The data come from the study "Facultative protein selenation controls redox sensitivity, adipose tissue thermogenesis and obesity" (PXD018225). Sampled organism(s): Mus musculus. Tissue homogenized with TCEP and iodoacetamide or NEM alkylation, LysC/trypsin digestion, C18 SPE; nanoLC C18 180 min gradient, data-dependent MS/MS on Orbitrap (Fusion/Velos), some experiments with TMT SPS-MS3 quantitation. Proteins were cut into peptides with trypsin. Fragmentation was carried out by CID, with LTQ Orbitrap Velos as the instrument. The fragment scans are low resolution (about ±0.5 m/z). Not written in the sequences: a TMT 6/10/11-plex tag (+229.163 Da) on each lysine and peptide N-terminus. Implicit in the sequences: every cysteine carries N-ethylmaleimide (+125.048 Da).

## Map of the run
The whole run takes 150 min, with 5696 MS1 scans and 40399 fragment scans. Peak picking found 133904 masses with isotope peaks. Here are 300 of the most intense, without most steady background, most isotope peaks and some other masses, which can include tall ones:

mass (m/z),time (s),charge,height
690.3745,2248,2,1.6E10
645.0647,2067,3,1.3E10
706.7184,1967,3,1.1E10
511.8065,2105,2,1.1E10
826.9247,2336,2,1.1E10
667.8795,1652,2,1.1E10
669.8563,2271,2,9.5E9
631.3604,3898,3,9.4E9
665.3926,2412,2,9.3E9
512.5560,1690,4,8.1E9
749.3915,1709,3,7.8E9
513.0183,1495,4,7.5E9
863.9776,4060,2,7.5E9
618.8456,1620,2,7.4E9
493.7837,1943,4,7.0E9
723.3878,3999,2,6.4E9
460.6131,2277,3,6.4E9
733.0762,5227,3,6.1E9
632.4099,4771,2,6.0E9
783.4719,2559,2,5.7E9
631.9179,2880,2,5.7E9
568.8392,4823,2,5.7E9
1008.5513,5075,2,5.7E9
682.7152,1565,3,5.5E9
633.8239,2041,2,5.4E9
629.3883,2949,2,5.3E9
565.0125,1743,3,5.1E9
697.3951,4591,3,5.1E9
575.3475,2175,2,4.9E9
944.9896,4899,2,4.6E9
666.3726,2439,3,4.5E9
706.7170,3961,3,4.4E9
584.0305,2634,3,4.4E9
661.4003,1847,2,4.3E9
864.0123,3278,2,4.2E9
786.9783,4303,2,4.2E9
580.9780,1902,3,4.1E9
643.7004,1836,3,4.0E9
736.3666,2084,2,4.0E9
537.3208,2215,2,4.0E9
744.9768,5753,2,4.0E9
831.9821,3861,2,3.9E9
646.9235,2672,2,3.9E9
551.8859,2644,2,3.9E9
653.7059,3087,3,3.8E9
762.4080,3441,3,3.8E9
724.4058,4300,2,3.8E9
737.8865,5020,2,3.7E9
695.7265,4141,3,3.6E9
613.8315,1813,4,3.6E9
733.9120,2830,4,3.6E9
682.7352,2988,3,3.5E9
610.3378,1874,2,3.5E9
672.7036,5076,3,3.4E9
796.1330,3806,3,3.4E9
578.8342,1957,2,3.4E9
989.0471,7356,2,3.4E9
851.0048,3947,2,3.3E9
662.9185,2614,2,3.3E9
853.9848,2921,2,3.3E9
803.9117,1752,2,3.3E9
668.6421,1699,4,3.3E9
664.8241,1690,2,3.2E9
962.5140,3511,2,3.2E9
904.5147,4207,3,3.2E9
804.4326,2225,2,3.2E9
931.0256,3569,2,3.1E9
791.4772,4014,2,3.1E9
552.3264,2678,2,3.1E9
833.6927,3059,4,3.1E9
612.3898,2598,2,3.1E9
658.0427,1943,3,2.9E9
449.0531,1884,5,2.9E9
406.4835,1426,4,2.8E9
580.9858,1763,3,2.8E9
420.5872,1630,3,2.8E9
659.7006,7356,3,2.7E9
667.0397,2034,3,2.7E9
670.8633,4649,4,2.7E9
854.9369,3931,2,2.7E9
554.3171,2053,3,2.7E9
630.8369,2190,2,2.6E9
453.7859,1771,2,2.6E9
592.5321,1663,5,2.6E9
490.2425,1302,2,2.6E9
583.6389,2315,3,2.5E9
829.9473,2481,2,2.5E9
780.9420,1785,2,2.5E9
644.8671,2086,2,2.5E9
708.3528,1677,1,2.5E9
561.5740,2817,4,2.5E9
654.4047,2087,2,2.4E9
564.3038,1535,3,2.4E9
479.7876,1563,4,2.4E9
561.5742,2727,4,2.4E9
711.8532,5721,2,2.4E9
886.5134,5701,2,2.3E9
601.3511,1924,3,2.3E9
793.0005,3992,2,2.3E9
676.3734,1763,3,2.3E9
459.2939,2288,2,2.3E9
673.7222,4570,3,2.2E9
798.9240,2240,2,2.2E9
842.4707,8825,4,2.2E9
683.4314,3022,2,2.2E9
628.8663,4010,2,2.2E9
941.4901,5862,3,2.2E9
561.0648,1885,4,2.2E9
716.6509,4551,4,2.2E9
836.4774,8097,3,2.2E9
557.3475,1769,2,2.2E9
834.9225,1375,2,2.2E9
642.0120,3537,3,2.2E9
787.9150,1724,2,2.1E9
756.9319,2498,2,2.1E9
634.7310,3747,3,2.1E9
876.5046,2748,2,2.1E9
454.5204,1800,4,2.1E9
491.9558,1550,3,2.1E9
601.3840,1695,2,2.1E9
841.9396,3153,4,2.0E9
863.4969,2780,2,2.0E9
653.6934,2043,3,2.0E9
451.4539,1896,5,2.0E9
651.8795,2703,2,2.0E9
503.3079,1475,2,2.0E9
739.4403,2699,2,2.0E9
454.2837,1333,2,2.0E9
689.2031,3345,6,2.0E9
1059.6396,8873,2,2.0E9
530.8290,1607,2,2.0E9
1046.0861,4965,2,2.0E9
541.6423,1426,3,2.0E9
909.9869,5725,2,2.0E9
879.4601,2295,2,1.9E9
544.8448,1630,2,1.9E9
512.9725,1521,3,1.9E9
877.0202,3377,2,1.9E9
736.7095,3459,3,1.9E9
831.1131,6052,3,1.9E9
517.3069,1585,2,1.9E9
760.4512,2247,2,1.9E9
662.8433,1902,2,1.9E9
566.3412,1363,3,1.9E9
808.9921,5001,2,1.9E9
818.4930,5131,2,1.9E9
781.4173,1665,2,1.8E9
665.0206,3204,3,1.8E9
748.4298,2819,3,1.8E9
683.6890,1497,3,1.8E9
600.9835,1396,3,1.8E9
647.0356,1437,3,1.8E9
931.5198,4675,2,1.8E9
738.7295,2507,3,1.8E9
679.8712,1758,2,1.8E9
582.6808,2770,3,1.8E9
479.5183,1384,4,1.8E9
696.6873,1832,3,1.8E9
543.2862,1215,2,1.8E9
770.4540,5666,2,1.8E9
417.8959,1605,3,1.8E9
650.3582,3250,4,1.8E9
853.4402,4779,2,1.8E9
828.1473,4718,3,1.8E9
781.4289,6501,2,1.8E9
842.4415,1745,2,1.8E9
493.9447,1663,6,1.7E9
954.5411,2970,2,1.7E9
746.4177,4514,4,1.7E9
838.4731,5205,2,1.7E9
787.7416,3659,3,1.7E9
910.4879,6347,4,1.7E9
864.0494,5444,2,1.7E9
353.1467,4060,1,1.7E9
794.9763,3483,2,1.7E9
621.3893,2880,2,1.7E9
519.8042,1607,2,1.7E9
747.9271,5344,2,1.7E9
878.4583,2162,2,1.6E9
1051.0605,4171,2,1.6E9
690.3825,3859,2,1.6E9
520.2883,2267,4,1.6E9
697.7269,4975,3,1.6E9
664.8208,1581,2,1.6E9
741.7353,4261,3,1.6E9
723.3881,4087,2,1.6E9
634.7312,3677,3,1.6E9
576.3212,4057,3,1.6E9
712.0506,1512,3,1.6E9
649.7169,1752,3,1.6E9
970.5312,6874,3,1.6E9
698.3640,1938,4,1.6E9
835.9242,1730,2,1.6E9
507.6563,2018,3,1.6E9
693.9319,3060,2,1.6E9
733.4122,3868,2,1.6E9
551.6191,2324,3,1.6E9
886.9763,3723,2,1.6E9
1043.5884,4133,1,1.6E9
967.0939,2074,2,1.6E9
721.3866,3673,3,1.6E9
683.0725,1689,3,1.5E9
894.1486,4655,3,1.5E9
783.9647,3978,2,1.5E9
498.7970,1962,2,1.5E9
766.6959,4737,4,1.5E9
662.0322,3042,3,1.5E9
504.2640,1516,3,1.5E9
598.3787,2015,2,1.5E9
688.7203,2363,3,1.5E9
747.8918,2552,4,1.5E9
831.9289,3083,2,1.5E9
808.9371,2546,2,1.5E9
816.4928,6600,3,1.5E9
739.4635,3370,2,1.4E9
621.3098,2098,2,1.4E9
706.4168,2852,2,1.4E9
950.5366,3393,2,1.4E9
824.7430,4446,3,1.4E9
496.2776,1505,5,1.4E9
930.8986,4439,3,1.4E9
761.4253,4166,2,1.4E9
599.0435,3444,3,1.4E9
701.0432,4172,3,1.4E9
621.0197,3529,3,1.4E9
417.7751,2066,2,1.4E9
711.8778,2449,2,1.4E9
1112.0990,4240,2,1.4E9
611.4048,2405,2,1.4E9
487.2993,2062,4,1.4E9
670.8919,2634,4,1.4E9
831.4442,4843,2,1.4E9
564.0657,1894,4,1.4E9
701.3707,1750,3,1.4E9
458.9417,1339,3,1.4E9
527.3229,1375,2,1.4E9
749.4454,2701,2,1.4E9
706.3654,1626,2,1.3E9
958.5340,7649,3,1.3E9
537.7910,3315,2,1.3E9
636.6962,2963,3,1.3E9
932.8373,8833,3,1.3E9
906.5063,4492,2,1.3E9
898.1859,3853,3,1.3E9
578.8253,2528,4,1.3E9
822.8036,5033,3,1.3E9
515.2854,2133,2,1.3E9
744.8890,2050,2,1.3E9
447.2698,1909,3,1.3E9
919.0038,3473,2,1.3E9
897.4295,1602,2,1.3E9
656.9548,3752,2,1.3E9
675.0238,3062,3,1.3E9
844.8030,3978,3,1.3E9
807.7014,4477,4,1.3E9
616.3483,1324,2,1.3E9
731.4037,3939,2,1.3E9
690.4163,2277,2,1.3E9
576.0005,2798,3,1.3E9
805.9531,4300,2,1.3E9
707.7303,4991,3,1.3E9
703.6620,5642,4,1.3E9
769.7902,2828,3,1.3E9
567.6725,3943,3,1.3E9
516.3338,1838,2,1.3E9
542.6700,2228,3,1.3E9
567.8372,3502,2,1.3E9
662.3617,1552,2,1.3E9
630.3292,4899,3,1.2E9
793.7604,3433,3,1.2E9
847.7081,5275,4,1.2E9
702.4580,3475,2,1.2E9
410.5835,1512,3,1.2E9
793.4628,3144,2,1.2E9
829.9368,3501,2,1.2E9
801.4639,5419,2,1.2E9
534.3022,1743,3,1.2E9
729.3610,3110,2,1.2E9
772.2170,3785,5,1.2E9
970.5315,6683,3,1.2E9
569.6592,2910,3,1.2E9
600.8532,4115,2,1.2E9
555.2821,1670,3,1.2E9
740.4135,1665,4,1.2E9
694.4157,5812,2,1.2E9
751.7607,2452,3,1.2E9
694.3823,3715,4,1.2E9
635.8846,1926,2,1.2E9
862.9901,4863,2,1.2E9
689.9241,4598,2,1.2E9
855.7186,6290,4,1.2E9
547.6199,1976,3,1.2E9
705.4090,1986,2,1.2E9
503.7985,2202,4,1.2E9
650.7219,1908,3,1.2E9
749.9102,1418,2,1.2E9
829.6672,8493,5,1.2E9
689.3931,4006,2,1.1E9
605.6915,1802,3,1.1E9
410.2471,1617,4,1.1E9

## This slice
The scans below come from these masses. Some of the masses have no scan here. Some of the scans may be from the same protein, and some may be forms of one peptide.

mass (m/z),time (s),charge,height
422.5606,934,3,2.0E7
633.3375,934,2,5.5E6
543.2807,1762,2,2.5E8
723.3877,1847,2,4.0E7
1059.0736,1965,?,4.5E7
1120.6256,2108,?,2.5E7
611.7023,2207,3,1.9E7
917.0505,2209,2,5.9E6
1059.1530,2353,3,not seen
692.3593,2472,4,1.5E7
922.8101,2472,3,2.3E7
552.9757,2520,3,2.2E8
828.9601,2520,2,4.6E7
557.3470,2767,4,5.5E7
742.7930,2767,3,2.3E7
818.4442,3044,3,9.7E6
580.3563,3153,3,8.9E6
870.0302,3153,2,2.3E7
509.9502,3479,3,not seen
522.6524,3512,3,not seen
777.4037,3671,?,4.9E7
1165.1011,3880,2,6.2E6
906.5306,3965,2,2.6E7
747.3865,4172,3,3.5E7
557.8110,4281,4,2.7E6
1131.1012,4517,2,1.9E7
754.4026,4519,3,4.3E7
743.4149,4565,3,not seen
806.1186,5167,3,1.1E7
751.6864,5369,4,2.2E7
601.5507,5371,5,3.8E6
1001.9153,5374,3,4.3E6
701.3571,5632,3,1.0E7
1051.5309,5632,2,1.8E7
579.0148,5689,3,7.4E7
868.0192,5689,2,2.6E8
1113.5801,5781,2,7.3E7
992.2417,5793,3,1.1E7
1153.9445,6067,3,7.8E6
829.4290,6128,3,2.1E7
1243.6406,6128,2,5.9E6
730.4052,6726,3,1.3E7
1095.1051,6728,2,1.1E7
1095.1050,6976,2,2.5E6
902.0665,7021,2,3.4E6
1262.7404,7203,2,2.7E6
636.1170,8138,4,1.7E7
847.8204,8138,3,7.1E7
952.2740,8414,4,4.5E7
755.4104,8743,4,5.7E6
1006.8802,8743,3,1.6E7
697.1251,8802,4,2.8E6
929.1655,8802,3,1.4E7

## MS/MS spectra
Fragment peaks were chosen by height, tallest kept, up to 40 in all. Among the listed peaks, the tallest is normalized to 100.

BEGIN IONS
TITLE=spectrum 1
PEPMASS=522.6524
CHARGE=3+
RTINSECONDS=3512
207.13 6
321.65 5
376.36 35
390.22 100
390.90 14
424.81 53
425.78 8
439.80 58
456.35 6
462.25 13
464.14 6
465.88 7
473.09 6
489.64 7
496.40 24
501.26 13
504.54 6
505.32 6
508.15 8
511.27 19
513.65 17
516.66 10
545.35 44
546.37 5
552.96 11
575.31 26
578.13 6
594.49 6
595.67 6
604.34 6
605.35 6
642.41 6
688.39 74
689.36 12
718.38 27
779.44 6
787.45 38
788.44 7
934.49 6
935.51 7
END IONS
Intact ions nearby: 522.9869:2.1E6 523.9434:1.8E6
Fragment annotation: 462.25 y3, 575.31 y4, 688.39 y5, 787.45 y6, 511.27 y8^2+, 545.35 b3, 642.41 b4, 779.44 b5, 390.22 b5^2+, 439.80 b6^2+, 496.40 b7^2+, 552.96 b8^2+, 594.49 b9-H2O^2+, 516.66 p-H2O^3+, 546.37 b3 isotope, 689.36 y5 isotope, 788.44 y6 isotope
Possible identities:
  TTIPHVLLTWR - secure
Protein: Brefeldin A-inhibited guanine nucleotide-exchange protein 2 (Arfgef2, A2A5R2)

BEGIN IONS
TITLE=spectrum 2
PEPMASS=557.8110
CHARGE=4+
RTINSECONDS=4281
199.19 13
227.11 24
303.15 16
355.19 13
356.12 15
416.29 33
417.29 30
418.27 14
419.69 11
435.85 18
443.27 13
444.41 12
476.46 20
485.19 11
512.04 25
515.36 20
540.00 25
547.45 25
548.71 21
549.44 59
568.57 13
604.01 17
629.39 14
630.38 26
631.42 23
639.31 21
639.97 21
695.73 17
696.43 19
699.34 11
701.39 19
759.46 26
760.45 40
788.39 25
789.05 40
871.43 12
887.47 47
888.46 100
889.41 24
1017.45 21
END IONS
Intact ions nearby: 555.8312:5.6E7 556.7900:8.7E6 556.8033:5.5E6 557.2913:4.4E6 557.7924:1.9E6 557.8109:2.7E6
Fragment annotation: 303.15 y3, 547.45 y10^2+, 604.01 y11^2+, 639.31 y12^2+, 695.73 y13^2+, 788.39 y16^2+, 443.27 b2, 568.57 b10^2+
Possible identities:
  VNPLGGAIALGHPLGCTGAR - probable
Protein: 3-ketoacyl-CoA thiolase B, peroxisomal (Acaa1b, Q8VCH0) (or a close relative)

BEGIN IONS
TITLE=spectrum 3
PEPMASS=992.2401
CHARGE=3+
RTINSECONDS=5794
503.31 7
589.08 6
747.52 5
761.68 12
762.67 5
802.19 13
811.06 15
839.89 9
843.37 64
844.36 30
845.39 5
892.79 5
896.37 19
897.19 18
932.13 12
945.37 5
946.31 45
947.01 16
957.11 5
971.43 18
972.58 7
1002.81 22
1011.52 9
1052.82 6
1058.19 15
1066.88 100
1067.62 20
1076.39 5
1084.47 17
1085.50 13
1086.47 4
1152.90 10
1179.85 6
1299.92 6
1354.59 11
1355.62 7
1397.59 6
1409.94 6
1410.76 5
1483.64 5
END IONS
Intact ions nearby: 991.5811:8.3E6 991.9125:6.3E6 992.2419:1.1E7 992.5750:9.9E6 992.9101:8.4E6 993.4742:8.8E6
Fragment annotation: 843.37 y9, 971.43 y10, 1084.47 y11, 1354.59 y14, 811.06 b11^2+, 839.89 b12^2+, 896.37 b13^2+, 946.31 b14^2+, 1002.81 b15^2+, 1066.88 b16^2+, 1299.92 b22^2+, 1067.62 y11-NH3, 761.68 b10^2+ or y16-H2O^2+, 844.36 y9 isotope, 972.58 y10 isotope, 1085.50 y11 isotope, 1355.62 y14 isotope
Possible identities:
  LKPEQLGD[-18.0106]ISVGNVLQPGAGAIMAR - outside chance
  LKPE[-18.0106]QLGDISVGNVLQPGAGAIMAR - outside chance
Protein: 3-ketoacyl-CoA thiolase B, peroxisomal (Acaa1b, Q8VCH0), if the peptide is right

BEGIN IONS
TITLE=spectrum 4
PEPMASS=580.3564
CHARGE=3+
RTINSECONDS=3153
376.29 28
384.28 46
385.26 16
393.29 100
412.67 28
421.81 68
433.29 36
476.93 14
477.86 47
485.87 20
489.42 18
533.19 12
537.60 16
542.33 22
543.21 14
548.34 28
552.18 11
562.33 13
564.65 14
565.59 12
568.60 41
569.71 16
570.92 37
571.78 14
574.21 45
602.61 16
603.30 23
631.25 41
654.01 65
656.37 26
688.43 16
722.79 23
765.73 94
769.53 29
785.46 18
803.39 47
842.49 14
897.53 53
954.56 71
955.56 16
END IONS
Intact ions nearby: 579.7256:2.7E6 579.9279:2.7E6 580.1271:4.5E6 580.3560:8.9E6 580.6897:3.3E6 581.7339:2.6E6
Fragment annotation: 376.29 y1, 433.29 y2, 688.43 y5, 785.46 y6, 393.29 y6^2+, 842.49 y7, 421.81 y7^2+, 485.87 y8^2+, 542.33 y9^2+, 656.37 b4, 769.53 b5, 897.53 b6, 954.56 b7, 477.86 b7^2+, 603.30 b10^2+, 654.01 b11^2+, 476.93 y8-H2O^2+, 955.56 b7 isotope
Possible identities:
  ELAIIQGPPGTGK - secure
Protein: NFX1-type zinc finger-containing protein 1 (Znfx1, Q8R151)

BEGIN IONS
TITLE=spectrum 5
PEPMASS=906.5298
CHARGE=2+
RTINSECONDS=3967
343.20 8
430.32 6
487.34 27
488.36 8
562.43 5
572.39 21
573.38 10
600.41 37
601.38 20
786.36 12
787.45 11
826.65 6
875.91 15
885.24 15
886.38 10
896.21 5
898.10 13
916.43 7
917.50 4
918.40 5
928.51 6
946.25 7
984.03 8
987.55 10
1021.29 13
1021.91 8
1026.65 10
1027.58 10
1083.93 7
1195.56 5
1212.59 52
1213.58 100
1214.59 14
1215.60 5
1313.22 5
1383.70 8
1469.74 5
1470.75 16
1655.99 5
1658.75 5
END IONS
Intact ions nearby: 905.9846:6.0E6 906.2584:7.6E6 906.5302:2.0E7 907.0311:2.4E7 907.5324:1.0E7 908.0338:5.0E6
Fragment annotation: 786.36 y7, 885.24 y8, 1212.59 y11, 1469.74 y14, 343.20 b1, 430.32 b2, 487.34 b3, 600.41 b4, 826.65 b6, 1026.65 b8, 1195.56 y11-NH3, 572.39 a4, 488.36 b3 isotope, 886.38 y8 isotope
Possible identities:
  LSGIPETVPLSTVNR - secure
Protein: 3-ketoacyl-CoA thiolase B, peroxisomal (Acaa1b, Q8VCH0) (or a close relative)

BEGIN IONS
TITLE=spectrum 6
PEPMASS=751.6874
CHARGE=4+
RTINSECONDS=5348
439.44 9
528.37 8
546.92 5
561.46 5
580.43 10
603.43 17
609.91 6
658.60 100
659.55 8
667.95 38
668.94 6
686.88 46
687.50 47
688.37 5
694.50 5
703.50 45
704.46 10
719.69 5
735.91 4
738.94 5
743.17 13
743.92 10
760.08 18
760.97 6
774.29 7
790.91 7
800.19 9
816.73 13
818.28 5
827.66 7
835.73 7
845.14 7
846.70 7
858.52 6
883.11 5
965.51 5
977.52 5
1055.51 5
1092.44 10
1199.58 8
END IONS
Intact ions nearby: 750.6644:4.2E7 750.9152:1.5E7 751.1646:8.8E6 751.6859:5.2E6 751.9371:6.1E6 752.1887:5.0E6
Fragment annotation: 561.46 y6^2+, 609.91 y7^2+, 658.60 y8^2+, 686.88 y9^2+, 743.17 y10^2+, 800.19 y11^2+, 835.73 y12^2+, 977.52 b6, 1092.44 b7, 603.43 b8^2+, 667.95 b9^2+, 703.50 b10^2+, 760.08 b11^2+, 816.73 b12^2+, 845.14 b13^2+, 694.50 b10-H2O^2+
Possible identities:
  EVINYEDIEALIGPPPHGPKK - secure
Protein: Mitochondrial inner membrane m-AAA protease component paraplegin (Spg7, Q3ULF4)

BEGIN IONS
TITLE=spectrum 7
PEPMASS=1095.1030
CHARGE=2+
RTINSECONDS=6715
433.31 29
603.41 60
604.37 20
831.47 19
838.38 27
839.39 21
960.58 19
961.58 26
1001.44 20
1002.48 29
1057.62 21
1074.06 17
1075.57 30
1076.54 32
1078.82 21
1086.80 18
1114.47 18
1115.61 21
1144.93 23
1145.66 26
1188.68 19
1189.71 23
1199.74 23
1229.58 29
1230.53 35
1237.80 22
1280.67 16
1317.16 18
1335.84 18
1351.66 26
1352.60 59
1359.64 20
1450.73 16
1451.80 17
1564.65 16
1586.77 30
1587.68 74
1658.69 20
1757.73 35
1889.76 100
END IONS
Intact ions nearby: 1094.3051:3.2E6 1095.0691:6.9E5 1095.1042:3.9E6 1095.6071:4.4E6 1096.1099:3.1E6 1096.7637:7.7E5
Fragment annotation: 433.31 y2, 603.41 y4, 831.47 y6, 960.58 y7, 1075.57 y8, 1188.68 y9, 1351.66 y10, 1450.73 y11, 838.38 b5, 1001.44 b6, 1114.47 b7, 1229.58 b8, 1586.77 b11, 1057.62 y8-H2O, 604.37 y4 isotope, 1451.80 y11 isotope
Possible identities:
  APCIVYIDEIDAVGK - secure
Protein: Mitochondrial inner membrane m-AAA protease component paraplegin (Spg7, Q3ULF4)

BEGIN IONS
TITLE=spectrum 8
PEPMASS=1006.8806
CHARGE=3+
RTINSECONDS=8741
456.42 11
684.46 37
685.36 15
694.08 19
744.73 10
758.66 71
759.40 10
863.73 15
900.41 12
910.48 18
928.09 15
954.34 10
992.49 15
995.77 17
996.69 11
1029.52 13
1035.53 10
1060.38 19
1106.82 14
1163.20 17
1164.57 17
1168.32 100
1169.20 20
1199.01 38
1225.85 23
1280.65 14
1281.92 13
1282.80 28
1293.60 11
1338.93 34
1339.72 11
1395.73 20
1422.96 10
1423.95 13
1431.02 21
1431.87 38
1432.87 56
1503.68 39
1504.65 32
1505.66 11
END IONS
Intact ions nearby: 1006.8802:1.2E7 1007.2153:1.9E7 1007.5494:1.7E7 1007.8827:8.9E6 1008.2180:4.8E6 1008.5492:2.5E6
Fragment annotation: 1035.53 y8, 1164.57 y9, 1293.60 y10, 1503.68 y12, 995.77 y14^2+, 1060.38 y15^2+, 1168.32 y17^2+, 1225.85 y18^2+, 1281.92 y19^2+, 1338.93 y20^2+, 456.42 b2, 684.46 b4, 900.41 b6, 1029.52 b7, 758.66 b9^2+, 863.73 b11^2+, 928.09 b12^2+, 992.49 b13^2+, 1106.82 b14^2+, 1163.20 b15^2+, 1199.01 b16^2+, 1280.65 b17^2+, 1422.96 b20^2+, 685.36 b4 isotope, 1504.65 y12 isotope
Possible identities:
  LILDSEEKEPLEECLAYLTAR - secure
Protein: FAD synthase (Flad1, Q8R123)

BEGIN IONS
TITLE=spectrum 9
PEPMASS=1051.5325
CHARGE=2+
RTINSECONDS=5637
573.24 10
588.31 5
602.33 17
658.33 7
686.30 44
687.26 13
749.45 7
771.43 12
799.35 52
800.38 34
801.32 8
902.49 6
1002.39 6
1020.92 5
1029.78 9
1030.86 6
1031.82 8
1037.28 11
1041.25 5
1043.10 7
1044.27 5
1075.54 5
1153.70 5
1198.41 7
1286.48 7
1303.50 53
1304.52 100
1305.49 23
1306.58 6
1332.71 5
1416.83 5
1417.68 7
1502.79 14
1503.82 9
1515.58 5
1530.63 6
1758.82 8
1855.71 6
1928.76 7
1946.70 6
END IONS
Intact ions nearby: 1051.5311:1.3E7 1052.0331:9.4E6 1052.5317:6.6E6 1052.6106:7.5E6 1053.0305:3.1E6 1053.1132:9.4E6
Fragment annotation: 588.31 y5, 1075.54 y10, 1303.50 y12, 1416.83 y13, 573.24 b2, 686.30 b3, 799.35 b4, 1286.48 y12-NH3, 658.33 a3, 771.43 a4, 687.26 b3 isotope, 800.38 b4 isotope
Possible identities:
  DCLIPMGITSENVAER - probable
Protein: 3-ketoacyl-CoA thiolase B, peroxisomal (Acaa1b, Q8VCH0)

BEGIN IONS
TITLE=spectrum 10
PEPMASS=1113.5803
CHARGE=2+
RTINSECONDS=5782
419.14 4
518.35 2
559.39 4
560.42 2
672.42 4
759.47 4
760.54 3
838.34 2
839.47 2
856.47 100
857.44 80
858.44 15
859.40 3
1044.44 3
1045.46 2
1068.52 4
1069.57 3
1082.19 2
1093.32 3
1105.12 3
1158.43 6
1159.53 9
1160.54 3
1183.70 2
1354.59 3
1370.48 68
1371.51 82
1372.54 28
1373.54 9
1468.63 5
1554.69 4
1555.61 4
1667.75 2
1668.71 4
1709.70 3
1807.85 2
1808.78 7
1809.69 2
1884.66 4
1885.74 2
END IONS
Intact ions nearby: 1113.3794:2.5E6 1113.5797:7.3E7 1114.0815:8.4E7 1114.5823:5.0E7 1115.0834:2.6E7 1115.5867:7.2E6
Fragment annotation: 419.14 y3, 518.35 y4, 856.47 y7, 1068.52 y9, 1554.69 y13, 1667.75 y14, 559.39 b3, 672.42 b4, 1044.44 b7, 1158.43 b8, 1370.48 b10, 1807.85 b14, 838.34 y7-H2O, 839.47 y7-NH3, 560.42 b3 isotope, 1045.46 b7 isotope, 1069.57 y9 isotope, 1555.61 y13 isotope
Possible identities:
  ISELSGCNPDPQIVPFR - secure
Protein: L-2-hydroxyglutarate dehydrogenase, mitochondrial (L2hgdh, Q91YP0)

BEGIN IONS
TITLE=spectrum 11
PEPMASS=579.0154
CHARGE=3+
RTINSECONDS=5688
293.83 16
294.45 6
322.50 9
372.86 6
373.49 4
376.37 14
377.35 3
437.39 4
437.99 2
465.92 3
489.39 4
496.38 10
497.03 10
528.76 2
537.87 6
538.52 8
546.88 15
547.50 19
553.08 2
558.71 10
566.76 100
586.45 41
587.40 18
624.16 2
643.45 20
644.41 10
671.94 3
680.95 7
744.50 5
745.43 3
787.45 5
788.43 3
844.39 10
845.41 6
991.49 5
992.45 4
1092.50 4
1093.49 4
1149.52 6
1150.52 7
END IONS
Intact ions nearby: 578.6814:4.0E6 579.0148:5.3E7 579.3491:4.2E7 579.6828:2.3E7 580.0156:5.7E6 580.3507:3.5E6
Fragment annotation: 376.37 y1, 489.39 y2, 586.45 y3, 293.83 y3^2+, 643.45 y4, 322.50 y4^2+, 744.50 y5, 372.86 y5^2+, 1150.52 y9, 787.45 b5, 844.39 b6, 991.49 b7, 496.38 b7^2+, 1092.50 b8, 546.88 b8^2+, 1149.52 b9, 437.39 y6-H2O^2+, 465.92 y7-H2O^2+, 537.87 b8-H2O^2+, 566.76 b9-H2O^2+ or y9-H2O^2+, 377.35 y1 isotope, 587.40 y3 isotope, 644.41 y4 isotope, 745.43 y5 isotope, 845.41 b6 isotope
Possible identities:
  IIEAMGFTGPLK - secure
Protein: Ubiquinol-cytochrome c reductase complex assembly factor 1 (Uqcc1, Q9CWU6)

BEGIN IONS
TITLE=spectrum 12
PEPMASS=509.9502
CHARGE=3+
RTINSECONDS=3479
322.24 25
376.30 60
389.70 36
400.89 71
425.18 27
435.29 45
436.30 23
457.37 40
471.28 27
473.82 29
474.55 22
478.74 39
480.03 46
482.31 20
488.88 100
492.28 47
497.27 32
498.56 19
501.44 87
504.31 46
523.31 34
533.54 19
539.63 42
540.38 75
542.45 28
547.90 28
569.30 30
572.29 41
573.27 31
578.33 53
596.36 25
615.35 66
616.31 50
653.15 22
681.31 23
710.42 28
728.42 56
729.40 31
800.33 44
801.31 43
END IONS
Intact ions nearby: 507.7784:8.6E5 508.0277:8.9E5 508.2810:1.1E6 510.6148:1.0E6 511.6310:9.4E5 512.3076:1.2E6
Fragment annotation: 322.24 y2, 435.29 y3, 572.29 y4, 800.33 y5, 400.89 y5^2+, 457.37 y6^2+, 471.28 b2, 615.35 b4, 728.42 b5, 478.74 b6^2+, 710.42 b5-H2O, 729.40 b5 isotope
Possible identities:
  LQSGICHLFR - secure
Protein: Aspartate--tRNA ligase, cytoplasmic (Dars1, Q922B2)

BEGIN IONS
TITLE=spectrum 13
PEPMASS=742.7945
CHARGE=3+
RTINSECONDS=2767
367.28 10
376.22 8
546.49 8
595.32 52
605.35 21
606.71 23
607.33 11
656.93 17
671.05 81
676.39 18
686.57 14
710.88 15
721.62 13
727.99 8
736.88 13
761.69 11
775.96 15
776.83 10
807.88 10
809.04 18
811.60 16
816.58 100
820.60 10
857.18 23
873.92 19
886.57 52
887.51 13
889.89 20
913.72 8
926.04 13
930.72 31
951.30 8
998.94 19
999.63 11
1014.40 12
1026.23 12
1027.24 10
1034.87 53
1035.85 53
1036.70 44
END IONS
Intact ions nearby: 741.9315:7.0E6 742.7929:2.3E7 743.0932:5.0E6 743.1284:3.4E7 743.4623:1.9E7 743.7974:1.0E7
Fragment annotation: 376.22 y1, 605.35 y3, 676.39 y4, 886.57 y6, 1014.40 y7, 686.57 y8^2+, 816.58 y10^2+, 873.92 y11^2+, 930.72 y12^2+, 367.28 b1, 595.32 b3, 607.33 b6^2+, 671.05 b7^2+, 775.96 b9^2+, 811.60 b10^2+, 926.04 b12^2+, 736.88 p-H2O^3+, 887.51 y6 isotope
Possible identities:
  HLDFLKQPLATQK - secure
Protein: Microtubule-associated protein 1B (Map1b, P14873)

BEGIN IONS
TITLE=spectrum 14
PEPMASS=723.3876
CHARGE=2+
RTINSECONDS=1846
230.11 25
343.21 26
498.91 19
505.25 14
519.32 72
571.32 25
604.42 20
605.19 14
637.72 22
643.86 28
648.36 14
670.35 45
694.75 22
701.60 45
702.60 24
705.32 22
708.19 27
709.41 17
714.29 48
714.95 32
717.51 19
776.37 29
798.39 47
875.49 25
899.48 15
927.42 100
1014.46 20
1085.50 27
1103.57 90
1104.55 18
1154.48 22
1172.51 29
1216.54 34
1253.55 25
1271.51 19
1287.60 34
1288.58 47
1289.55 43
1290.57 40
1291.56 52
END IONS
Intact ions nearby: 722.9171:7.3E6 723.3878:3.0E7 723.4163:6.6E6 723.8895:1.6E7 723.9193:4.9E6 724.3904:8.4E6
Fragment annotation: 519.32 y5, 648.36 y6, 776.37 y7, 875.49 y8, 1103.57 y9, 343.21 b1, 571.32 b2, 670.35 b3, 798.39 b4, 927.42 b5, 1014.46 b6, 1085.50 b7, 1172.51 b8, 1271.51 b9, 1154.48 b8-H2O, 1253.55 b9-H2O, 899.48 a5, 714.29 p-H2O^2+, 1104.55 y9 isotope
Possible identities:
  LCVQESASVR - secure
Protein: Inositol 1,4,5-trisphosphate-gated calcium channel ITPR1 (Itpr1, P11881)

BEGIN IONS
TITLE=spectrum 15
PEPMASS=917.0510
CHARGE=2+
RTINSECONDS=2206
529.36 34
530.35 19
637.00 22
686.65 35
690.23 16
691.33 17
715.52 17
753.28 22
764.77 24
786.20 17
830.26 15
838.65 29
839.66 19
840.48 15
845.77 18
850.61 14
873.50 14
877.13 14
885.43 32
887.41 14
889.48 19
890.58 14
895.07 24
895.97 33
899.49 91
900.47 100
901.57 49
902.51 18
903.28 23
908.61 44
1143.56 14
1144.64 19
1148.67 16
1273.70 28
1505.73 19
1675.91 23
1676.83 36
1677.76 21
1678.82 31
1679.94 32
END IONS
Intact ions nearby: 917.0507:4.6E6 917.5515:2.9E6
Fragment annotation: 690.23 y6, 753.28 y12^2+, 1143.56 b7, 637.00 b8^2+, 873.50 y8-NH3, 715.52 a3, 686.65 b2 or b9^2+, 830.26 b12^2+ or b4
Possible identities:
  VKGSIAEEVSSIR - secure
Protein: NFX1-type zinc finger-containing protein 1 (Znfx1, Q8R151)

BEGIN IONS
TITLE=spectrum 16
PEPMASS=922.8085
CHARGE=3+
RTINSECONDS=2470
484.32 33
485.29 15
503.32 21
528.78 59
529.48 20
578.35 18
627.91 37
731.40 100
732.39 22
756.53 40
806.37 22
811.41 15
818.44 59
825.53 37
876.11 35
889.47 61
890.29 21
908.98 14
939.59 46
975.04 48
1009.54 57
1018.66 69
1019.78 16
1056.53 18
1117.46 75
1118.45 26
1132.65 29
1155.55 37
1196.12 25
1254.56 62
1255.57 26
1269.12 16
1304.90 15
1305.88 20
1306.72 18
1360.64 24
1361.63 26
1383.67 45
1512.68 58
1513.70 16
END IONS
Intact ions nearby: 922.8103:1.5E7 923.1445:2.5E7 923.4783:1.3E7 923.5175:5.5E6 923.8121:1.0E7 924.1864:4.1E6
Fragment annotation: 731.40 y4, 818.44 y5, 889.47 y6, 1117.46 y7, 1254.56 y8, 1512.68 y10, 806.37 y11^2+, 1132.65 y18^2+, 503.32 b3, 1056.53 b9, 1155.55 b10, 578.35 b10^2+, 627.91 b11^2+, 825.53 b14^2+, 939.59 b15^2+, 975.04 b16^2+, 1018.66 b17^2+, 1196.12 b20^2+, 1009.54 b17-H2O^2+, 1383.67 y9 or b12, 732.39 y4 isotope, 890.29 y6 isotope, 1118.45 y7 isotope, 1255.57 y8 isotope, 1513.70 y10 isotope
Possible identities:
  SVSPGVTQAVVEEHCASPEEK - secure
Protein: Microtubule-associated protein 1B (Map1b, P14873)

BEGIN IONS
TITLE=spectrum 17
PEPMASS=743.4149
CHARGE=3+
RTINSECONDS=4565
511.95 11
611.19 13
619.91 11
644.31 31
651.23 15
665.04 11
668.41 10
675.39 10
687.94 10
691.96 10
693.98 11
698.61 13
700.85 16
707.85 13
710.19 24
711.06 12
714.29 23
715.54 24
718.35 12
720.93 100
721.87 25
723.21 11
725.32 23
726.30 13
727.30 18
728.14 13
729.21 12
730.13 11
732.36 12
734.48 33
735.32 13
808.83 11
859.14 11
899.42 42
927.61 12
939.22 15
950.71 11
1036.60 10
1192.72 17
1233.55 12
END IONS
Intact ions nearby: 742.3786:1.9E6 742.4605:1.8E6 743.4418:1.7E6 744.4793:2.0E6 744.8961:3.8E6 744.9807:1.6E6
Fragment annotation: 899.42 y8, 1036.60 y9, 950.71 y19^2+, 1192.72 b11, 714.29 b13^2+
Possible identities:
  VNPLGGAIALGHPLGCTGAR - probable
Protein: 3-ketoacyl-CoA thiolase B, peroxisomal (Acaa1b, Q8VCH0) (or a close relative)

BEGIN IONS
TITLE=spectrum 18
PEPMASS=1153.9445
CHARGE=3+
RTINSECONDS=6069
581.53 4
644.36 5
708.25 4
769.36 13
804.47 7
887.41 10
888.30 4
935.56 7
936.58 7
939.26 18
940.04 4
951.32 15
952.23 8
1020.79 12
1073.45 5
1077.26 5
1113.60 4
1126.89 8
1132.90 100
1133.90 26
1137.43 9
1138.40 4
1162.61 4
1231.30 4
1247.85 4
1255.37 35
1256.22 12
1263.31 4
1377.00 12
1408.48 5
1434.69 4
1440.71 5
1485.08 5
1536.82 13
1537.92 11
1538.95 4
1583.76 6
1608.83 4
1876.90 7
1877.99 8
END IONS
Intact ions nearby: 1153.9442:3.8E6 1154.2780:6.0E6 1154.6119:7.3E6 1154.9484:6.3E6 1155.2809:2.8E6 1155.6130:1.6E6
Fragment annotation: 581.53 y5, 935.56 y9, 1536.82 y12, 804.47 y13^2+, 1876.90 y16, 939.26 y16^2+, 1020.79 y17^2+, 1113.60 y19^2+, 1162.61 y20^2+, 1255.37 y21^2+, 1377.00 y23^2+, 1434.69 y24^2+, 1485.08 y25^2+, 708.25 b4, 951.32 b6, 1137.43 b7, 1583.76 b11, 1263.31 b18^2+, 769.36 y20-H2O^3+ or y12^2+, 952.23 b6 isotope, 1138.40 b7 isotope, 1537.92 y12 isotope, 1877.99 y16 isotope
Possible identities:
  M[+15.9949]DTDQDWPSVYPTAAPFKPSAVPLPVR - probable
Protein: Small ribosomal subunit protein mS35 (Mrps35, Q8BJZ4)

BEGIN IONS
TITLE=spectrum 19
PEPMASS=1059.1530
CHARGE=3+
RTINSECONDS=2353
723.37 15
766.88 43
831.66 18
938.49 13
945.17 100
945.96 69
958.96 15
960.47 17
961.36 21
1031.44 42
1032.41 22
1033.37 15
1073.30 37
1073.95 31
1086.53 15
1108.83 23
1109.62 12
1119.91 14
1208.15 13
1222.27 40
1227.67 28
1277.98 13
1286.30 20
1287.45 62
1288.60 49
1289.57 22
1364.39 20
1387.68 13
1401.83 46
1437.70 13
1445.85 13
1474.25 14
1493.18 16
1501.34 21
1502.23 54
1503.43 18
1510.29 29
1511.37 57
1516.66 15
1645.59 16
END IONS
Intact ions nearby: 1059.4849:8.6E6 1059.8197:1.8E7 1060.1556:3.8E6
Fragment annotation: 960.47 y8, 1031.44 y9, 945.17 y16^2+, 1119.91 y19^2+, 723.37 b4, 938.49 b6, 1287.45 b9, 1073.30 b16^2+, 1108.83 b17^2+, 1286.30 b20^2+, 1501.34 b24^2+, 1032.41 y9 isotope, 1288.60 b9 isotope
Possible identities:
  GYSWSQFSDVEENRTEAPEETEAER - probable
Protein: Bcl-2-like protein 1 (Bcl2l1, Q64373)

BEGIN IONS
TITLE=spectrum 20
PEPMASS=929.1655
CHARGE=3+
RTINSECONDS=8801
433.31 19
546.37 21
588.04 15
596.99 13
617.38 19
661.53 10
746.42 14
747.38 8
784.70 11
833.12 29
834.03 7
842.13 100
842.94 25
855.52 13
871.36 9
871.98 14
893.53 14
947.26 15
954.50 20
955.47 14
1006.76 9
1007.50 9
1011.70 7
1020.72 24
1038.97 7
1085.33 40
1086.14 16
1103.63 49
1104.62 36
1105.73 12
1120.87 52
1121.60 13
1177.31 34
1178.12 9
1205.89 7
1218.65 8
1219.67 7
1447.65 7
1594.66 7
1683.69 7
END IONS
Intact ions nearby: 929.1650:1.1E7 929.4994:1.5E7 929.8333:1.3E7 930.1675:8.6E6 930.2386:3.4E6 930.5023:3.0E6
Fragment annotation: 433.31 y2, 546.37 y3, 617.38 y4, 746.42 y5, 893.53 y6, 1006.76 y7, 1103.63 y8, 1218.65 y9, 855.52 b5, 954.50 b6, 596.99 b8^2+, 784.70 b10^2+, 842.13 b11^2+, 947.26 b13^2+, 1020.72 b14^2+, 1085.33 b15^2+, 1120.87 b16^2+, 1177.31 b17^2+, 1205.89 b18^2+, 661.53 b9-H2O^2+, 833.12 b11-H2O^2+, 1011.70 b14-H2O^2+, 747.38 y5 isotope, 955.47 b6 isotope, 1104.62 y8 isotope, 1219.67 y9 isotope
Possible identities:
  VYSIYVHTFCDPLFEAIGK - secure
Protein: Caveolin-1 (Cav1, P49817)

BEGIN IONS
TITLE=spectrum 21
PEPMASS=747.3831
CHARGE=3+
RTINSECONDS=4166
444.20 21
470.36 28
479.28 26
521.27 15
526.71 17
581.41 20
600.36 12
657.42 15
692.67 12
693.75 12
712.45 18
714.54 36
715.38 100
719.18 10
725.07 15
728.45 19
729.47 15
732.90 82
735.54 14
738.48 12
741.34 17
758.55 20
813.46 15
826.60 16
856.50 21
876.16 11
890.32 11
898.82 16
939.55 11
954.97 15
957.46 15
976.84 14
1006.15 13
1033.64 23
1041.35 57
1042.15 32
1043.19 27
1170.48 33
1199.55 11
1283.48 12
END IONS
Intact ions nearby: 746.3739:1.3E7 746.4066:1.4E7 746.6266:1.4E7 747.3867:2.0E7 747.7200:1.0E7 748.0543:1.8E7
Fragment annotation: 444.20 y4, 581.41 y5, 712.45 y6, 813.46 y7, 1041.35 y8, 521.27 y8^2+, 1170.48 y9, 657.42 b4, 728.45 b5, 856.50 b6, 957.46 b7, 1199.55 b9, 714.54 b10^2+, 898.82 b13^2+, 1033.64 b16^2+, 939.55 b7-H2O, 600.36 b3 or b9^2+, 1042.15 y8 isotope
Possible identities:
  LQEGAQTLECTMHGVLR - probable
Protein: NFX1-type zinc finger-containing protein 1 (Znfx1, Q8R151)

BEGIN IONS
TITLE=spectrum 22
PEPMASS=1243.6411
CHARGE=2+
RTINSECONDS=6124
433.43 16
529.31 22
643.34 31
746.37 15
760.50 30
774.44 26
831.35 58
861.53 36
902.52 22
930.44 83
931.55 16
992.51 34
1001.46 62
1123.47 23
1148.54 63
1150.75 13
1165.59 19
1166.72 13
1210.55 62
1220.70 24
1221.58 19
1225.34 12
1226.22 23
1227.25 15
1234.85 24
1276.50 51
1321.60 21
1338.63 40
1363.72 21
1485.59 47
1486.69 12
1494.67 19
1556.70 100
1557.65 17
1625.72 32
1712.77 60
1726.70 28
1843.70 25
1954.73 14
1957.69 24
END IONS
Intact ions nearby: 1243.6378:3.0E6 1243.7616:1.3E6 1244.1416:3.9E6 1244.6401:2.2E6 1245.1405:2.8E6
Fragment annotation: 433.43 y2, 760.50 y6, 861.53 y7, 992.51 y8, 1123.47 y9, 1210.55 y10, 1338.63 y11, 1485.59 y12, 1556.70 y13, 1712.77 y15, 1843.70 y16, 529.31 b3, 643.34 b4, 774.44 b5, 831.35 b6, 930.44 b7, 1001.46 b8, 1148.54 b9, 1276.50 b10, 1363.72 b11, 1494.67 b12, 1625.72 b13, 1726.70 b14, 1954.73 b17, 1321.60 y11-NH3, 746.37 a5, 902.52 a7, 1234.85 p-H2O^2+, 931.55 b7 isotope, 1486.69 y12 isotope, 1557.65 y13 isotope
Possible identities:
  GLENMGVAFQSMMTGGNVGK - secure
Protein: Prostaglandin reductase 2 (Ptgr2, Q8VDQ1)

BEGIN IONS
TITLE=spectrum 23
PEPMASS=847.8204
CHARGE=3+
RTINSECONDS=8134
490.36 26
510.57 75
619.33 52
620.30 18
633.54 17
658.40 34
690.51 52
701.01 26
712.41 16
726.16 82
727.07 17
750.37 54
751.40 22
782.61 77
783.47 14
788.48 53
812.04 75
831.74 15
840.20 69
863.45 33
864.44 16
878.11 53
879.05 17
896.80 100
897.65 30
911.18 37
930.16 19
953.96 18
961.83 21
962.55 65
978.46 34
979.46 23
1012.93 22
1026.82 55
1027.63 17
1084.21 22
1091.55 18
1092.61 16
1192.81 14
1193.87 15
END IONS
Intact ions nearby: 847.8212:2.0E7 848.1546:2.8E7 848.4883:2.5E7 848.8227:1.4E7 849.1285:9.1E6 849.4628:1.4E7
Fragment annotation: 490.36 y2, 619.33 y3, 750.37 y4, 863.45 y5, 978.46 y6, 1091.55 y7, 712.41 y10^2+, 510.57 b5^2+, 633.54 b7^2+, 690.51 b8^2+, 726.16 b9^2+, 782.61 b10^2+, 840.20 b11^2+, 896.80 b12^2+, 961.83 b13^2+, 1026.82 b14^2+, 620.30 y3 isotope, 751.40 y4 isotope, 864.44 y5 isotope, 979.46 y6 isotope
Possible identities:
  LKGFDVFNALDLMENK - secure
Protein: Glycylpeptide N-tetradecanoyltransferase 2 (Nmt2, O70311)

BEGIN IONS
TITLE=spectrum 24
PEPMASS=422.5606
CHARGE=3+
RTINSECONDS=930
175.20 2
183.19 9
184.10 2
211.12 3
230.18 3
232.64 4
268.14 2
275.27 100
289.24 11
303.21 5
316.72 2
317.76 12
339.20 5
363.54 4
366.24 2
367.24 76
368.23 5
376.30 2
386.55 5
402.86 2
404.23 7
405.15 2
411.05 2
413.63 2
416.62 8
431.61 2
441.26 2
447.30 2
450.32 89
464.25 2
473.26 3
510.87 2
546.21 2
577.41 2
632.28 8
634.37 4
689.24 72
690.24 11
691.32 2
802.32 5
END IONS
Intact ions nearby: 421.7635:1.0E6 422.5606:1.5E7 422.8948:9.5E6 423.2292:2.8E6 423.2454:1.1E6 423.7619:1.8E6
Fragment annotation: 303.21 y3, 404.23 y4, 632.28 y5, 316.72 y5^2+, 689.24 y6, 802.32 y7, 450.32 y8^2+, 367.24 b1, 464.25 b2, 232.64 b2^2+, 577.41 b3, 289.24 b3^2+, 634.37 b4, 317.76 b4^2+, 510.87 b7^2+, 441.26 y8-H2O^2+, 473.26 b6-H2O^2+, 339.20 a1, 416.62 p-H2O^3+, 368.23 b1 isotope, 405.15 y4 isotope, 690.24 y6 isotope
Possible identities:
  HPLGCTGAR - secure
Protein: 3-ketoacyl-CoA thiolase B, peroxisomal (Acaa1b, Q8VCH0) (or a close relative)

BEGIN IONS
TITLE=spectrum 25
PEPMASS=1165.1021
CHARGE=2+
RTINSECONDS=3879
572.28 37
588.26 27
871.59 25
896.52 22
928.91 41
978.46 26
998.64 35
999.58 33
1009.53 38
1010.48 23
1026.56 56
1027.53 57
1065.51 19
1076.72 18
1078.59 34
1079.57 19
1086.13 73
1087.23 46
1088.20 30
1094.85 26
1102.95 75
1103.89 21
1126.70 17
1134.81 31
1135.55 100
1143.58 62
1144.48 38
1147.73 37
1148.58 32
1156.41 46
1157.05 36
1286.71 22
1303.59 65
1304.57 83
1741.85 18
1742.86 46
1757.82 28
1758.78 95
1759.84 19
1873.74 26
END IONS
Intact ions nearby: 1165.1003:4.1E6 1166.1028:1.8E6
Relative to scan 9, the neutral mass is about 227.14 Da heavier. The peaks in common include scan 9's y5 and y12. Shifted by that mass: that scan's b4 to 1026.56 (b6 here).
Fragment annotation: 588.26 y5, 1303.59 y12, 1757.82 y15, 572.28 b3, 1026.56 b6, 1741.85 b13, 871.59 b13^2+, 978.46 b15^2+, 1286.71 y12-NH3, 896.52 b5-NH3, 1009.53 b6-NH3, 1156.41 p-H2O^2+, 1157.05 p-NH3^2+, 1010.48 b6-NH3 isotope
Possible identities:
  ARDCLIPMGITSENVAER - probable
Protein: 3-ketoacyl-CoA thiolase B, peroxisomal (Acaa1b, Q8VCH0)

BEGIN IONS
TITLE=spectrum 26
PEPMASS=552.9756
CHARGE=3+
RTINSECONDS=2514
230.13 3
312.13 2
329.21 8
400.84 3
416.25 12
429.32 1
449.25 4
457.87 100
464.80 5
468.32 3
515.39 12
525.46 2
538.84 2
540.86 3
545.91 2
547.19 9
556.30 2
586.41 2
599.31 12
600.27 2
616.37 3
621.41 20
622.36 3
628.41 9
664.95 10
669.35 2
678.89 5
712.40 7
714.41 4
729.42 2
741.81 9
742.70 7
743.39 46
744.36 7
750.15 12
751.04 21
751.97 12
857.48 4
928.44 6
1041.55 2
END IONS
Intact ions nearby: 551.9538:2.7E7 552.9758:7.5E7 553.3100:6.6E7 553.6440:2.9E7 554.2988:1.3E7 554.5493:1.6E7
Fragment annotation: 329.21 y3, 616.37 y5, 729.42 y6, 400.84 y7^2+, 457.87 y8^2+, 621.41 y11^2+, 678.89 y12^2+, 416.25 b2, 628.41 b4, 743.39 b5, 857.48 b6, 928.44 b7, 464.80 b7^2+, 1041.55 b8, 664.95 b10^2+, 741.81 b12^2+, 468.32 y4-NH3, 599.31 y5-NH3, 712.40 y6-NH3, 515.39 y9^2+ or b3, 547.19 p-H2O^3+, 600.27 y5-NH3 isotope, 744.36 b5 isotope
Possible identities:
  ADVLDNALMRPGR - secure
Protein: Mitochondrial inner membrane m-AAA protease component paraplegin (Spg7, Q3ULF4)

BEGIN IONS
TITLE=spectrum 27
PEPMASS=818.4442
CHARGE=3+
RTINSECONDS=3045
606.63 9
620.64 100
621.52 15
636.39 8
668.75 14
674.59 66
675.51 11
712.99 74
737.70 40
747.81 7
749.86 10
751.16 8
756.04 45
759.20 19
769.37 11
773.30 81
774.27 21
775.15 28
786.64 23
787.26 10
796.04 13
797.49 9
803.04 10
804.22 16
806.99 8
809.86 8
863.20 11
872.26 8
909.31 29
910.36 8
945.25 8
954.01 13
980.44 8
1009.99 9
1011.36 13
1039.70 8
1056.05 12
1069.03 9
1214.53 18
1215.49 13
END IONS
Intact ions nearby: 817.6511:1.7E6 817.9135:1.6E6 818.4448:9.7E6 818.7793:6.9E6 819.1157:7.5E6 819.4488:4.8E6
Fragment annotation: 909.31 y8, 980.44 y9, 1214.53 y11, 786.64 y12^2+, 1056.05 y17^2+, 769.37 b5, 620.64 b7^2+, 737.70 b9^2+, 773.30 b10^2+, 872.26 b12^2+, 954.01 b13^2+, 1011.36 b14^2+, 674.59 b14^3+, 1069.03 b15^2+, 712.99 b15^3+, 756.04 b16^3+, 863.20 b12-H2O^2+, 910.36 y8 isotope, 1215.49 y11 isotope
Possible identities:
  NPQSILKPHAPTYN[+0.9840]DEGL - favoured
Protein: Ubiquinol-cytochrome c reductase complex assembly factor 1 (Uqcc1, Q9CWU6), if the peptide is right

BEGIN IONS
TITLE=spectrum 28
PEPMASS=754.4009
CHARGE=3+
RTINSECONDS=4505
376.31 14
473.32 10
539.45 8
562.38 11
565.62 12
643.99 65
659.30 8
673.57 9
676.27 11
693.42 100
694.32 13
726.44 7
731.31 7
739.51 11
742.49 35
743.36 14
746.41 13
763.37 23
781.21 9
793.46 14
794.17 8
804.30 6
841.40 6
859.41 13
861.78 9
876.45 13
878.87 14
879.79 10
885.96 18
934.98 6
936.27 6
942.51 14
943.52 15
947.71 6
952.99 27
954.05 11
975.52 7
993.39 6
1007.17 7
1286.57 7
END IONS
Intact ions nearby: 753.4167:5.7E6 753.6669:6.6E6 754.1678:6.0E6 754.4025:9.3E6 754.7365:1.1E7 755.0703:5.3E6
Fragment annotation: 376.31 y1, 562.38 y3, 676.27 y4, 763.37 y5, 876.45 y6, 975.52 y7, 1286.57 b9, 643.99 b9^2+, 693.42 b10^2+, 793.46 b12^2+, 878.87 b14^2+, 943.52 b15^2+, 659.30 y4-NH3, 746.41 y5-NH3, 859.41 y6-NH3, 841.40 b13-H2O^2+
Possible identities:
  SGTNCLENLVISNGEK - probable
Protein: Brefeldin A-inhibited guanine nucleotide-exchange protein 2 (Arfgef2, A2A5R2)

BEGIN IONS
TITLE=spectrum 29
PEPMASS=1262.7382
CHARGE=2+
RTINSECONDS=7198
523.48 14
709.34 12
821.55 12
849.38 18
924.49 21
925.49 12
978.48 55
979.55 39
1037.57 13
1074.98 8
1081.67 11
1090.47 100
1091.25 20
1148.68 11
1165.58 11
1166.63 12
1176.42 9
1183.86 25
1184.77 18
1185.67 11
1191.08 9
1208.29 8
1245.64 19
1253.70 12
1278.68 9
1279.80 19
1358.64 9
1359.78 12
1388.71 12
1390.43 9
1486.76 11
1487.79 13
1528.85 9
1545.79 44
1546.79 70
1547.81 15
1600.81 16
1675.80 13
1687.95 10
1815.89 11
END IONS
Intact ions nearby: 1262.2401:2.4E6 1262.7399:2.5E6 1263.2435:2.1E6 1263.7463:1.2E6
Fragment annotation: 709.34 y3, 924.49 y5, 1037.57 y6, 1165.58 y7, 1278.68 y8, 1545.79 y11, 1090.47 y14^2+, 849.38 b3, 978.48 b4, 1245.64 b7, 1358.64 b8, 1486.76 b9, 1528.85 y11-NH3, 821.55 a3, 925.49 y5 isotope, 979.55 b4 isotope, 1487.79 b9 isotope
Possible identities:
  DKFEPGILQLSQWFK with an M+1 precursor - uncertain
  DKFEPGILQ[+0.9840]LSQWFK - uncertain
Protein: Prostaglandin reductase 2 (Ptgr2, Q8VDQ1)

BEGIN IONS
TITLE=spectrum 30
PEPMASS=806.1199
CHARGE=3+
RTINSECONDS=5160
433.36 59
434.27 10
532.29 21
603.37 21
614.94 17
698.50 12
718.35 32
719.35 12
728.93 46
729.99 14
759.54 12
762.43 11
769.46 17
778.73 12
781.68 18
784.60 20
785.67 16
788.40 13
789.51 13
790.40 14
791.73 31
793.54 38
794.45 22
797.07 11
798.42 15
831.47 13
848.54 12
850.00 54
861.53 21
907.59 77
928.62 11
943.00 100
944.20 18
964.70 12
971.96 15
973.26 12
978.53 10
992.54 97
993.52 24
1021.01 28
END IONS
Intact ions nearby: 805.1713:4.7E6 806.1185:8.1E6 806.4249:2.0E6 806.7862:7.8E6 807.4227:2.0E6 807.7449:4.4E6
Against scan 7, the neutral mass is about 227.15 Da heavier. Recurring here: that scan's y2, y4 and y6.
Fragment annotation: 433.36 y2, 532.29 y3, 603.37 y4, 718.35 y5, 831.47 y6, 614.94 b8^2+, 728.93 b10^2+, 793.54 b11^2+, 850.00 b12^2+, 907.59 b13^2+, 943.00 b14^2+, 992.54 b15^2+, 1021.01 b16^2+, 784.60 b11-H2O^2+, 434.27 y2 isotope, 719.35 y5 isotope
Possible identities:
  ARAPCIVYIDEIDAVGK - secure
Protein: Mitochondrial inner membrane m-AAA protease component paraplegin (Spg7, Q3ULF4)

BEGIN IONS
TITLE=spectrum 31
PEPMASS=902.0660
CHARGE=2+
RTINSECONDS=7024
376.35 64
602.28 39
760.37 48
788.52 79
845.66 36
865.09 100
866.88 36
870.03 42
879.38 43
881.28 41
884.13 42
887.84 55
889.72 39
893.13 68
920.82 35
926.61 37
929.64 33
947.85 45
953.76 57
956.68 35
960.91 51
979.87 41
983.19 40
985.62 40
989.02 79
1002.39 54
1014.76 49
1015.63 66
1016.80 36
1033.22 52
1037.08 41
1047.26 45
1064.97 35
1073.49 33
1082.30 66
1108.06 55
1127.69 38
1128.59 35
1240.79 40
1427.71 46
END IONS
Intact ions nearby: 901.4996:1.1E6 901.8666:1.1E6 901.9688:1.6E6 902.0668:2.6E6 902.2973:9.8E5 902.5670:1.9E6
Fragment annotation: 376.35 y1, 1015.63 y7, 788.52 b5, 985.62 b7-H2O, 893.13 p-H2O^2+, 1016.80 y7 isotope
Possible identities:
  GLQFIQSTLPLK - uncertain

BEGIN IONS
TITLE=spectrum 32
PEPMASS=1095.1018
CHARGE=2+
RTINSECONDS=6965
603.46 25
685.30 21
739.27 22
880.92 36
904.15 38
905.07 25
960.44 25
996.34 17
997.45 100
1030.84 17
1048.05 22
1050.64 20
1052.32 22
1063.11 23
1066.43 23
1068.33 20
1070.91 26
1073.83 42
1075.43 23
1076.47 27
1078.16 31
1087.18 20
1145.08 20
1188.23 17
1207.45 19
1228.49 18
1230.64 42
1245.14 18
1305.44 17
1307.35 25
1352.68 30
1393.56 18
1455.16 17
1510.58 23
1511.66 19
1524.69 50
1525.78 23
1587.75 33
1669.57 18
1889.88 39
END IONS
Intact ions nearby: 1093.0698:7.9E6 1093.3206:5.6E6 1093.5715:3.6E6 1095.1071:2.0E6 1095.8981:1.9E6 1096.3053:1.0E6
The same precursor as scan 7, but 4 min later. The peaks in common include scan 7's y4, y7 and y8.
Fragment annotation: 603.46 y4, 960.44 y7, 1075.43 y8, 739.27 b4
Possible identities:
  APCIVYIDEIDAVGK - favoured
Protein: Mitochondrial inner membrane m-AAA protease component paraplegin (Spg7, Q3ULF4), if the peptide is right

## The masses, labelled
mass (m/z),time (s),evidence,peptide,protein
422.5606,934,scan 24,HPLGCTGAR,Acaa1b (or a close relative)
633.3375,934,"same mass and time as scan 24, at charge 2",HPLGCTGAR,Acaa1b (or a close relative)
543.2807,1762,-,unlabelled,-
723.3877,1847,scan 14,LCVQESASVR,Itpr1
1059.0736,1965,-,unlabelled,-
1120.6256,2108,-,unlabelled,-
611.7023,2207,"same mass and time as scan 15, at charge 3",VKGSIAEEVSSIR,Znfx1
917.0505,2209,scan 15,VKGSIAEEVSSIR,Znfx1
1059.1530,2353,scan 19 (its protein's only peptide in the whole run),GYSWSQFSDVEENRTEAPEETEAER,Bcl2l1 (rests on one peptide)
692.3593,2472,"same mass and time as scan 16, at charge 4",SVSPGVTQAVVEEHCASPEEK,Map1b
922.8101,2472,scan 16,SVSPGVTQAVVEEHCASPEEK,Map1b
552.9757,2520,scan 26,ADVLDNALMRPGR,Spg7
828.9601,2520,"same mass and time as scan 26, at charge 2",ADVLDNALMRPGR,Spg7
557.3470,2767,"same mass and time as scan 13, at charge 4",HLDFLKQPLATQK,Map1b
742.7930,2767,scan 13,HLDFLKQPLATQK,Map1b
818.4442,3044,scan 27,NPQSILKPHAPTYN[+0.9840]DEGL (uncertain),"Uqcc1, if the peptide is right"
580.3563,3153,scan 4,ELAIIQGPPGTGK,Znfx1
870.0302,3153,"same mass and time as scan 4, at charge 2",ELAIIQGPPGTGK,Znfx1
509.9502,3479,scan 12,LQSGICHLFR,Dars1
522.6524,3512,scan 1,TTIPHVLLTWR,Arfgef2
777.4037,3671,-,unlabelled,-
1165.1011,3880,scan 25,ARDCLIPMGITSENVAER,Acaa1b
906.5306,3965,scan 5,LSGIPETVPLSTVNR,Acaa1b (or a close relative)
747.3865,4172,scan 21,LQEGAQTLECTMHGVLR,Znfx1
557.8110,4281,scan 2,VNPLGGAIALGHPLGCTGAR,Acaa1b (or a close relative)
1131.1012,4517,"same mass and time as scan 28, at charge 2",SGTNCLENLVISNGEK,Arfgef2
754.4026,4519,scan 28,SGTNCLENLVISNGEK,Arfgef2
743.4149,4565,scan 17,VNPLGGAIALGHPLGCTGAR,Acaa1b (or a close relative)
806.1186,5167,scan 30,ARAPCIVYIDEIDAVGK,Spg7
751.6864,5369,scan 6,EVINYEDIEALIGPPPHGPKK,Spg7
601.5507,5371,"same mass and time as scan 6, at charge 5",EVINYEDIEALIGPPPHGPKK,Spg7
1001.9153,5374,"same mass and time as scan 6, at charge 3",EVINYEDIEALIGPPPHGPKK,Spg7
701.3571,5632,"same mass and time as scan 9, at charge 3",DCLIPMGITSENVAER,Acaa1b
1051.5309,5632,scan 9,DCLIPMGITSENVAER,Acaa1b
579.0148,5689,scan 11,IIEAMGFTGPLK,Uqcc1
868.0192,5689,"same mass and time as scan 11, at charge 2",IIEAMGFTGPLK,Uqcc1
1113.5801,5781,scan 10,ISELSGCNPDPQIVPFR,L2hgdh
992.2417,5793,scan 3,LKPEQLGD[-18.0106]ISVGNVLQPGAGAIMAR (only a guess),"Acaa1b, if the peptide is right"
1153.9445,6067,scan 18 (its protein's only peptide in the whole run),M[+15.9949]DTDQDWPSVYPTAAPFKPSAVPLPVR,Mrps35 (rests on one peptide)
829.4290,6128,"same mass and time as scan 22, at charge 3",GLENMGVAFQSMMTGGNVGK,Ptgr2
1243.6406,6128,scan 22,GLENMGVAFQSMMTGGNVGK,Ptgr2
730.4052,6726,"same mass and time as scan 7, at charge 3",APCIVYIDEIDAVGK,Spg7
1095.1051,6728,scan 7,APCIVYIDEIDAVGK,Spg7
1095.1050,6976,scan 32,APCIVYIDEIDAVGK (uncertain),"Spg7, if the peptide is right"
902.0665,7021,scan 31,GLQFIQSTLPLK (uncertain),-
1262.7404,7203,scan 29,DKFEPGILQLSQWFK with an M+1 precursor (uncertain),Ptgr2
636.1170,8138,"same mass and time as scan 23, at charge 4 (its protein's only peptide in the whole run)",LKGFDVFNALDLMENK,Nmt2 (rests on one peptide)
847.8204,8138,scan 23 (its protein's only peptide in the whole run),LKGFDVFNALDLMENK,Nmt2 (rests on one peptide)
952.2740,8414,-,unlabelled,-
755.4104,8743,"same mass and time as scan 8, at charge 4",LILDSEEKEPLEECLAYLTAR,Flad1
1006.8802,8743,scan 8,LILDSEEKEPLEECLAYLTAR,Flad1
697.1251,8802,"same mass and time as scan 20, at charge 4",VYSIYVHTFCDPLFEAIGK,Cav1
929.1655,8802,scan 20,VYSIYVHTFCDPLFEAIGK,Cav1

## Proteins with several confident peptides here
- Scans 1 and 28: 2 peptides of Brefeldin A-inhibited guanine nucleotide-exchange protein 2 (Arfgef2, A2A5R2). These scans cover residues 1453-1468 and 1487-1497 of its 1792 residues.
- Scans 2, 5, 9, 17, 24 and 25: 5 peptides of 3-ketoacyl-CoA thiolase B, peroxisomal (Acaa1b, Q8VCH0). These scans cover residues 107-121, 174-191 and 366-385 of its 424 residues. 3 of the peptides could also come from a close relative. Scan 3 may belong here too.
- Scans 4, 15 and 21: 3 peptides of NFX1-type zinc finger-containing protein 1 (Znfx1, Q8R151). These scans cover residues 606-618, 722-738 and 1771-1783 of its 1909 residues.
- Scans 6, 7, 26 and 30: 4 peptides of Mitochondrial inner membrane m-AAA protease component paraplegin (Spg7, Q3ULF4). These scans cover residues 399-415, 458-470 and 736-756 of its 781 residues. Scan 32 may belong here too.
- Scans 13 and 16: 2 peptides of Microtubule-associated protein 1B (Map1b, P14873). These scans cover residues 507-519 and 1291-1311 of its 2464 residues.
- Scans 22 and 29: 2 peptides of Prostaglandin reductase 2 (Ptgr2, Q8VDQ1). These scans cover residues 294-308 and 321-340 of its 351 residues.